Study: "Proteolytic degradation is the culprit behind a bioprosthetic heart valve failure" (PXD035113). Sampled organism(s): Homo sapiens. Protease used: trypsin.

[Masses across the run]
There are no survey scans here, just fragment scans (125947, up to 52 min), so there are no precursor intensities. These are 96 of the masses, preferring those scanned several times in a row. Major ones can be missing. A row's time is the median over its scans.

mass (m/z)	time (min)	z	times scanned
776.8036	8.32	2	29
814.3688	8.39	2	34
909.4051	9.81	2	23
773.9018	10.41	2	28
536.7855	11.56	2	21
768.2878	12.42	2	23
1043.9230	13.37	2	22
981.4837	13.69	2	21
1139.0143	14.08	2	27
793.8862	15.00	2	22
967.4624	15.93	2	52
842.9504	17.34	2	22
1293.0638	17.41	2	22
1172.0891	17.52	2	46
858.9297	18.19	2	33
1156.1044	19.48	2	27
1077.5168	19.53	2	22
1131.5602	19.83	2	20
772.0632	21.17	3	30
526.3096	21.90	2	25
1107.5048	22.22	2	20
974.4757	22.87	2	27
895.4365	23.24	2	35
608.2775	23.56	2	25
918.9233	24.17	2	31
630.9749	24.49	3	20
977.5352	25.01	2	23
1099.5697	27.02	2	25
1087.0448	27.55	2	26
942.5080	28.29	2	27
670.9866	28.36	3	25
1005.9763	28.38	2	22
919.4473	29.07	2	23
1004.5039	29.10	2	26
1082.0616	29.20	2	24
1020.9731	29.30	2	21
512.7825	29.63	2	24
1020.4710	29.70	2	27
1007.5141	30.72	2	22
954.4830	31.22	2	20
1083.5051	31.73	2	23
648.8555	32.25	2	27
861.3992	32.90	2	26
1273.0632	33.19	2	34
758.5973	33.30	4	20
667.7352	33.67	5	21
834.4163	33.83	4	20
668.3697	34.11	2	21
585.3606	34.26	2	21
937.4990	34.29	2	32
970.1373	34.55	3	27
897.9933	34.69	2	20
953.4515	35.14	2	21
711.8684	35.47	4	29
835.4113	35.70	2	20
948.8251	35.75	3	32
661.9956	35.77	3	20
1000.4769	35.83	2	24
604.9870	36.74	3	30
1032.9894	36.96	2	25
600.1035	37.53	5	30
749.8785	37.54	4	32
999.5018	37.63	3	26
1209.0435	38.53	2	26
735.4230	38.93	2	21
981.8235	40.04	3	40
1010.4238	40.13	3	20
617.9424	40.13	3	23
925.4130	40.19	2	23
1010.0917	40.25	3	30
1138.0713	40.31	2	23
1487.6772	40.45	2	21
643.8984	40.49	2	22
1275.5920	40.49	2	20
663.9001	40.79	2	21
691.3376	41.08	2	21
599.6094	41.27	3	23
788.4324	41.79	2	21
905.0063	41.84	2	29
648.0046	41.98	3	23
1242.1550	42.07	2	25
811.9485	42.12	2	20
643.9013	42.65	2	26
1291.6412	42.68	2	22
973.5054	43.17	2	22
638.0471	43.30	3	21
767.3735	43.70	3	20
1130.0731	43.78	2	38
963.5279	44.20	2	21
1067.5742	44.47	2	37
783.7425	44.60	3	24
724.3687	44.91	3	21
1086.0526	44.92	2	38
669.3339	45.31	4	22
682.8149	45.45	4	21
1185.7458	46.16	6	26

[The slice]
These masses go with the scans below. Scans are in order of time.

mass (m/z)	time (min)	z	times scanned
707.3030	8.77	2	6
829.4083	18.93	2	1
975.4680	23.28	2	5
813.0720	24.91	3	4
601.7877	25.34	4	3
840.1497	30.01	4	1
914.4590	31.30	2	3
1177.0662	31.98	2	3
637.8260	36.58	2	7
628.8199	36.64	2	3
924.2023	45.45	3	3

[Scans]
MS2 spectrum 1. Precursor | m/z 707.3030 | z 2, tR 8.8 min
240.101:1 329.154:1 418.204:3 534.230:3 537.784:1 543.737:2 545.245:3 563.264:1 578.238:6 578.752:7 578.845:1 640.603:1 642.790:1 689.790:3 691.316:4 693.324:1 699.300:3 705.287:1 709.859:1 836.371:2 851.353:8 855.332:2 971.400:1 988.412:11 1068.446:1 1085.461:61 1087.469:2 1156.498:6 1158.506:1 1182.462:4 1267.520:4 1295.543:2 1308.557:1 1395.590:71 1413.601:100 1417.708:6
Candidates:
- EQAPHC[Carbamidomethyl]IC[Carbamidomethyl]AN[Deamidated]GR - 95%
Fragment matches:
240.101 → b2-18
329.154 → y3-18
418.204 → y4
534.230 → b9^2
545.245 → b5-18
563.264 → b5
578.238 → y5
578.752 → y10^2
642.790 → y11^2
691.316 → y6
705.287 → b6-18
836.371 → b7
851.353 → y7
971.400 → y8-17
988.412 → y8
1068.446 → y9-17
1085.461 → y9
1156.498 → y10
1182.462 → b10
1267.520 → y11-17
1413.601 → precursor

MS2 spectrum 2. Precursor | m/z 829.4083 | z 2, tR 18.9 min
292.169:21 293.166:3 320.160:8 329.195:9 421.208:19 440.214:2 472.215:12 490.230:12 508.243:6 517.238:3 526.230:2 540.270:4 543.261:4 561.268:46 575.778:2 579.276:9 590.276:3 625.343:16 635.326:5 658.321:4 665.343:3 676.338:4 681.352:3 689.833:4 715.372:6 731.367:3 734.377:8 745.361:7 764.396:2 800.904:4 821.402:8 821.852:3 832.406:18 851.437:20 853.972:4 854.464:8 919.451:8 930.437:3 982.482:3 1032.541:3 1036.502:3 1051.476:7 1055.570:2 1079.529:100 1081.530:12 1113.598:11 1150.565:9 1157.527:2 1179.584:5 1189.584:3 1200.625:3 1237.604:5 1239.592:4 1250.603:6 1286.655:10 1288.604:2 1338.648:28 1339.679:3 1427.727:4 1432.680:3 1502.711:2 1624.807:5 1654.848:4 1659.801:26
Candidates:
- [Carbamidomethyl]-YVTSAPMPEPQAPGR - 70%
- none of these - 30%
Fragment matches:
292.169 → a2
320.160 → b2
329.195 → y3
421.208 → b3
490.230 → b4-18
508.243 → b4
540.270 → y10^2
561.268 → b5-18
575.778 → y11^2
579.276 → b5
625.343 → y6
658.321 → b6-18
676.338 → b6
851.437 → y8
982.482 → y9
1079.529 → y10
1150.565 → y11
1237.604 → y12
1338.648 → y13

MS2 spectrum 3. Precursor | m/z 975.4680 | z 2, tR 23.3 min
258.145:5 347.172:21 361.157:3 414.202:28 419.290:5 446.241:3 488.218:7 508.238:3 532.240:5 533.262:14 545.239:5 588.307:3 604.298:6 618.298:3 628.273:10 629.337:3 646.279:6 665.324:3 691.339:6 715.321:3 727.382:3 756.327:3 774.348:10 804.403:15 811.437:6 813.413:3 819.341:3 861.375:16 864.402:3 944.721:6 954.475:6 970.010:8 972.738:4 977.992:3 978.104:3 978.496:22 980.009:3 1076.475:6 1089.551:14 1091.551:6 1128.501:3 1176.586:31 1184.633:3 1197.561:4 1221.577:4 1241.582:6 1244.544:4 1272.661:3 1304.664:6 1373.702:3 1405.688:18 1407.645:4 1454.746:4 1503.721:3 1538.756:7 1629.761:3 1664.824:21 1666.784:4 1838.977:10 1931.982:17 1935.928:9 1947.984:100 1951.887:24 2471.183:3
Candidates:
- [Carbamidomethyl]-DIQMTQSPSTLSASVGDR - 65%
- D[Carbamidomethyl]IQMTQSPSTLSASVGDR - 5%
- none of these - 30%
The fragments leave the site open.
Fragment matches, taking the likeliest candidate:
258.145 → a2
347.172 → y3
361.157 → int QMT
414.202 → b3
446.241 → y4
533.262 → y5
545.239 → b4
604.298 → y6
628.273 → b5-18
646.279 → b5
691.339 → y7
756.327 → b6-18
774.348 → b6
861.375 → b7
1089.551 → y11
1128.501 → b10-18
1176.586 → y12
1241.582 → b11-18
1304.664 → y13
1405.688 → y14
1664.824 → y16

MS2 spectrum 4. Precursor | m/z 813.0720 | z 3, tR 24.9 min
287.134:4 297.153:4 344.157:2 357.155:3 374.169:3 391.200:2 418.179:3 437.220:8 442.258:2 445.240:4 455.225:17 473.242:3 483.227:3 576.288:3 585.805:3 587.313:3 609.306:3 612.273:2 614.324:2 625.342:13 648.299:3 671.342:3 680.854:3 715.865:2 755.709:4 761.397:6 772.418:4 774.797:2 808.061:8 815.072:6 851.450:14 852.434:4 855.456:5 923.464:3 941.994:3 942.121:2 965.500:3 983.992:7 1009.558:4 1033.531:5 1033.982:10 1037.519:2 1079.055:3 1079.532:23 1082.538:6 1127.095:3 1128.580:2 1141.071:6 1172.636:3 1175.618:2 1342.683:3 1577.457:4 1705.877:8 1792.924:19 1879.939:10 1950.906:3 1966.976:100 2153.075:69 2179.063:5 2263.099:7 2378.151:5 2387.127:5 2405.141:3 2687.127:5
Candidates:
- ASQSVSSSYLS[Dehydrated]WYQQKPGQAPR - 25%
- none of these - 75%
Fragment matches:
287.134 → b3
374.169 → b4
445.240 → a5
455.225 → b5-18
473.242 → b5
625.342 → y6
671.342 → y11-17^2
852.434 → y14^2
1009.558 → y9
1172.636 → y10
2263.099 → b21

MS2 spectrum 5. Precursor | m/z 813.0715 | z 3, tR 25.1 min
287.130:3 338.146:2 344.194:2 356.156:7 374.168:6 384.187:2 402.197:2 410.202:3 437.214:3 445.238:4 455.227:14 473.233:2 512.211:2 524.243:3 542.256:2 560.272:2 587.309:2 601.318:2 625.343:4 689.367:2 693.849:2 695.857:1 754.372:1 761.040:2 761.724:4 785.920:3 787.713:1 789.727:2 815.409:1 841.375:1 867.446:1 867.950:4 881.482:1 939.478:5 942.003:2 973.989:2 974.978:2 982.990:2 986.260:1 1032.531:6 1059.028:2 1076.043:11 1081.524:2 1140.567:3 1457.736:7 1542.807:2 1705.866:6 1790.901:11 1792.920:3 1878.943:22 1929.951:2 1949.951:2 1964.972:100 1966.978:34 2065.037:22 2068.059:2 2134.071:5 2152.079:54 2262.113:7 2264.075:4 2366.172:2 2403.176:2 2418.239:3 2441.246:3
Candidates:
- ASQSVSSS[Dehydrated]YLSWYQQKPGQAPR - 15%
- ASQSVSSSYLS[Dehydrated]WYQQKPGQAPR - 15%
- none of these - 70%
The fragments leave the site open.
Fragment matches, taking the likeliest candidate:
287.130 → b3
356.156 → b4-18
374.168 → b4
455.227 → b5-18
473.233 → b5
542.256 → b6-18
560.272 → b6
625.343 → y6
881.482 → y8
939.478 → y16^2
973.989 → y17-18^2
974.978 → b18-18^2
982.990 → y17^2
1032.531 → y18^2
1076.043 → y19^2
1790.901 → y15
1949.951 → b18-17
1964.972 → y17
1966.978 → b18
2134.071 → y19-17
2262.113 → y20-17
2366.172 → y21

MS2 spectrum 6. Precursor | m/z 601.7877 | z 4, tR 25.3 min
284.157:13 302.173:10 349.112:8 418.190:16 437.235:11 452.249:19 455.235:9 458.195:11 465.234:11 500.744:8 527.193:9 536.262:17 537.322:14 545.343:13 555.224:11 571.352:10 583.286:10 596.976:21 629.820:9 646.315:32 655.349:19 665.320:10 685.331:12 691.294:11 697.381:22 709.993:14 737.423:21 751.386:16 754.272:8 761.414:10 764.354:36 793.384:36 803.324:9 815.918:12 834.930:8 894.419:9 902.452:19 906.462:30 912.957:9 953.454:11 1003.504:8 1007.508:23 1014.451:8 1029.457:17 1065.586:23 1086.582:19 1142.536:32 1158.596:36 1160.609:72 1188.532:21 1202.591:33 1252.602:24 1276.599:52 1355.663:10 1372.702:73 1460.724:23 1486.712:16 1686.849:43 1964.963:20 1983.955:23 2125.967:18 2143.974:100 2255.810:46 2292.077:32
Candidates:
- IFC[Carbamidomethyl]C[Carbamidomethyl]HGGLSPDLQSMEQIRR - 90%
Fragment matches:
629.820 → y10-17^2
764.354 → y19^3
834.930 → y15-18^2
902.452 → y7-17
1160.609 → y9
1355.663 → y11-17
1372.702 → y11
1686.849 → y15
1983.955 → y17
2125.967 → y18-18
2143.974 → y18

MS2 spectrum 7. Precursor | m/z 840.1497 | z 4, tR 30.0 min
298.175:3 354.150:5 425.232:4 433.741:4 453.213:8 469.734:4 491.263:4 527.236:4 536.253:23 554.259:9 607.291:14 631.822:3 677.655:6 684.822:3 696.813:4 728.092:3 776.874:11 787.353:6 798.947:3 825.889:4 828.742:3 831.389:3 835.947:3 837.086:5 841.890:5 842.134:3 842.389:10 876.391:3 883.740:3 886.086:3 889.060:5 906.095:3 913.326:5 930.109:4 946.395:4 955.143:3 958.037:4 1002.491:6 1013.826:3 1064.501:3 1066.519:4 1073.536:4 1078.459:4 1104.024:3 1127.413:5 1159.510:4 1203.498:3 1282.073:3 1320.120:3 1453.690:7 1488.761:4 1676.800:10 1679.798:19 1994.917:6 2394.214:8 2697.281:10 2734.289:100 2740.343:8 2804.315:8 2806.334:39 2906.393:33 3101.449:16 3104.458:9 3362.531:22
Candidates:
- C[Pyro-carbamidomethyl]LPVTAPENGKIVSSAM[Oxidation]EPDREYHFGQAVR - 25%
- C[Pyro-carbamidomethyl]LPVTAP[Oxidation]ENGKIVSSAMEPDREYHFGQAVR - 10%
- none of these - 65%
The fragments leave the site open.
Fragment matches, taking the likeliest candidate:
354.150 → b3
453.213 → b4
536.253 → b5-18
554.259 → b5
607.291 → b6-18
631.822 → y10^2
2804.315 → y25
3101.449 → y28

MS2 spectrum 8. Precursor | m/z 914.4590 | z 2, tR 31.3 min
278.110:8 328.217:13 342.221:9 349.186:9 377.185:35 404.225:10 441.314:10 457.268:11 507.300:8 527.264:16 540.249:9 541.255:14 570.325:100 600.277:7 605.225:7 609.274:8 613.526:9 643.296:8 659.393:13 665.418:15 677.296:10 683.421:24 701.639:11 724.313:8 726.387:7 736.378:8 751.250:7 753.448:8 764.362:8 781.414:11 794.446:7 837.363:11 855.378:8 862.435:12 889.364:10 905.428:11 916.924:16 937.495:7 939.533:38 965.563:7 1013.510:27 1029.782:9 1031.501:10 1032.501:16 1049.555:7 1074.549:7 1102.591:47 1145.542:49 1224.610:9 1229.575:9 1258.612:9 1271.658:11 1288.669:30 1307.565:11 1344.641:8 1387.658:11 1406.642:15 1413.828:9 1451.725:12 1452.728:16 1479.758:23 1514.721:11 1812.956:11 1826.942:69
Candidates:
- NYVYWYQQLPGTAPK - 99%
Fragment matches:
278.110 → b2
349.186 → a3
377.185 → b3
540.249 → b4
570.325 → y6
683.421 → y7
794.446 → y8-17
939.533 → y9
1102.591 → y10
1258.612 → b9
1271.658 → y11-17
1288.669 → y11
1451.725 → y12
1452.728 → y12 M+1

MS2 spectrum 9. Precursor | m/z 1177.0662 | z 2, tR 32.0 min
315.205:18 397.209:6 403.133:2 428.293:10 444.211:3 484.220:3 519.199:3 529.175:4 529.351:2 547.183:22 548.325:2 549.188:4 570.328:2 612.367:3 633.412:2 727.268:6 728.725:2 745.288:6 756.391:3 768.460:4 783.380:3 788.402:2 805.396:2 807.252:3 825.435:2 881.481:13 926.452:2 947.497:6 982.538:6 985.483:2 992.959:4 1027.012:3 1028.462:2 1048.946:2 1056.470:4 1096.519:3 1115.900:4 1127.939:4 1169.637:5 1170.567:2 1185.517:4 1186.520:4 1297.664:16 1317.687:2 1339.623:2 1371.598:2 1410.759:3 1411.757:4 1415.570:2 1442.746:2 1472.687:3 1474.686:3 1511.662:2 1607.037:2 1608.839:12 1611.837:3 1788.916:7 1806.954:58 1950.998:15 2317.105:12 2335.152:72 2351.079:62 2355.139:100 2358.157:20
Candidates:
- C[Pyro-carbamidomethyl]SATGSPTPTLEWTGGPGGQLPAK - 70%
- none of these - 30%
Fragment matches:
315.205 → y3
397.209 → int PTPT
403.133 → b4
428.293 → y4
529.175 → b6-18
547.183 → b6
727.268 → b8-18
745.288 → b8
756.391 → y15^2
881.481 → y10
947.497 → y19^2
982.538 → y11
1056.470 → b11
1185.517 → b12
1186.520 → b12 M+1
1297.664 → y13
1371.598 → b13
1410.759 → y14
1411.757 → y14 M+1
1511.662 → b15-18
1608.839 → y16
1788.916 → y18-18
1806.954 → y18
1950.998 → y20

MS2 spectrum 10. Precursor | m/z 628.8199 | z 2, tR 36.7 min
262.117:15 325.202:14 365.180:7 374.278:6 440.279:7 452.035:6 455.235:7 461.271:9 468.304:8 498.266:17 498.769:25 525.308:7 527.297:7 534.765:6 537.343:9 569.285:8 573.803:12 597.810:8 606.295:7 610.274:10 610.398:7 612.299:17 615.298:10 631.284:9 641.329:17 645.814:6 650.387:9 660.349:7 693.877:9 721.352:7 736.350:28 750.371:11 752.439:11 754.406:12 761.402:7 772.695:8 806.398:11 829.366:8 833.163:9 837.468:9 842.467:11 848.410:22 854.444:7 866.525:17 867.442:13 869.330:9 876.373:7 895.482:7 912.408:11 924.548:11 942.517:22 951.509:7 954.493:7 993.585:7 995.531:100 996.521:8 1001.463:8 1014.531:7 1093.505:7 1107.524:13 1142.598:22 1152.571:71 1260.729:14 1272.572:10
Candidates:
- NFAT[Dehydrated]SLYSMIK - 20%
- NFATS[Dehydrated]LYSMIK - 15%
- none of these - 65%
The fragments leave the site open.
Fragment matches, taking the likeliest candidate:
262.117 → b2
498.266 → y9^2
641.329 → y5
754.406 → y6
848.410 → b8-18
995.531 → y9
1093.505 → b10-17
1142.598 → y10

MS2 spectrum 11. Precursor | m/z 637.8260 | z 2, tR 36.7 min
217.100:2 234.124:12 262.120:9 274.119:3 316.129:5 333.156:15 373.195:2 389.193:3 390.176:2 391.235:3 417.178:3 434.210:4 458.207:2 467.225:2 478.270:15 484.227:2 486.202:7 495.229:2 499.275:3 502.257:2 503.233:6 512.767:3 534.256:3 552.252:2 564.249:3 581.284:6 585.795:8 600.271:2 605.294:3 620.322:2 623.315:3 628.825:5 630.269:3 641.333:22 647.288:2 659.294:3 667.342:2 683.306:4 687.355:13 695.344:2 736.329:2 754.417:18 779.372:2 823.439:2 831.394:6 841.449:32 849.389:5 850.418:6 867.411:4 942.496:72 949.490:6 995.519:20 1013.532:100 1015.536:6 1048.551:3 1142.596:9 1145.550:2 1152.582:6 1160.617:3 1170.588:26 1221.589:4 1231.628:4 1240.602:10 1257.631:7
Candidates:
- NFATSLYSMIK - 99%
Fragment matches:
234.124 → a2
262.120 → b2
316.129 → b3-17
333.156 → b3
391.235 → y3
417.178 → b4-17
478.270 → y4
495.229 → int LYSM
628.825 → precursor-18^2
641.333 → y5
754.417 → y6
779.372 → b7-18
823.439 → y7-18
841.449 → y7
942.496 → y8
995.519 → y9-18
1013.532 → y9
1142.596 → y10-18
Likely also present: LLVVYPWTQR (2+, m/z 637.87): y5 687.355, y6 850.418, y7 949.490, y8 1048.551

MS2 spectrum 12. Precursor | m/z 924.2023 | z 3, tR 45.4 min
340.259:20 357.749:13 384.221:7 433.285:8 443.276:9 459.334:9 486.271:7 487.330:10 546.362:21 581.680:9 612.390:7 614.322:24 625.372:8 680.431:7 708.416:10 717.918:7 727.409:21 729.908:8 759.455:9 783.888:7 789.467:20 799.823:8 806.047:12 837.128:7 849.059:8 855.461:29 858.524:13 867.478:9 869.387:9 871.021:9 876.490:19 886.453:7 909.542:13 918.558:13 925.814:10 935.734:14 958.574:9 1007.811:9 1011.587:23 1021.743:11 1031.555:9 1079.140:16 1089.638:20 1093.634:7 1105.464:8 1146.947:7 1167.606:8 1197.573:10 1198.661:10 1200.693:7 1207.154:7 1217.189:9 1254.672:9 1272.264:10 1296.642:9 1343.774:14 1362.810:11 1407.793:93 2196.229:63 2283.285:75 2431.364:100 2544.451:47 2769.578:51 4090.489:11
Candidates:
- LLLFSPSVVHLGVPLSVGVQLQDVPR isolated at M+1 - 80%
- none of these - 20%
Fragment matches:
340.259 → b3
384.221 → int VGVQ
459.334 → a4
486.271 → y4
487.330 → b4
614.322 → y5
727.409 → y6
855.461 → y7
871.021 → b17-18^2
1089.638 → y21-18^2
1093.634 → b10
1207.154 → y23-17^2
1362.810 → b13
1407.793 → y13
2196.229 → y21
2283.285 → y22

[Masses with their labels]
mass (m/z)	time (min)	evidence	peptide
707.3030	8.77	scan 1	EQAPHC[Carbamidomethyl]IC[Carbamidomethyl]AN[Deamidated]GR
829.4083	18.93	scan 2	[Carbamidomethyl]-YVTSAPMPEPQAPGR (uncertain)
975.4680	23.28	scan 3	[Carbamidomethyl]-DIQMTQSPSTLSASVGDR (uncertain)
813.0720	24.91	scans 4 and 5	ASQSVSSSYLS[Dehydrated]WYQQKPGQAPR (only a guess)
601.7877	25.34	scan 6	IFC[Carbamidomethyl]C[Carbamidomethyl]HGGLSPDLQSMEQIRR
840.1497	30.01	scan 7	C[Pyro-carbamidomethyl]LPVTAPENGKIVSSAM[Oxidation]EPDREYHFGQAVR (only a guess)
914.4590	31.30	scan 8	NYVYWYQQLPGTAPK
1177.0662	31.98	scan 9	C[Pyro-carbamidomethyl]SATGSPTPTLEWTGGPGGQLPAK (uncertain)
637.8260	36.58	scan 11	NFATSLYSMIK
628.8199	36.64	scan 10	NFAT[Dehydrated]SLYSMIK (only a guess)
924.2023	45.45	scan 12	LLLFSPSVVHLGVPLSVGVQLQDVPR isolated at M+1 (uncertain)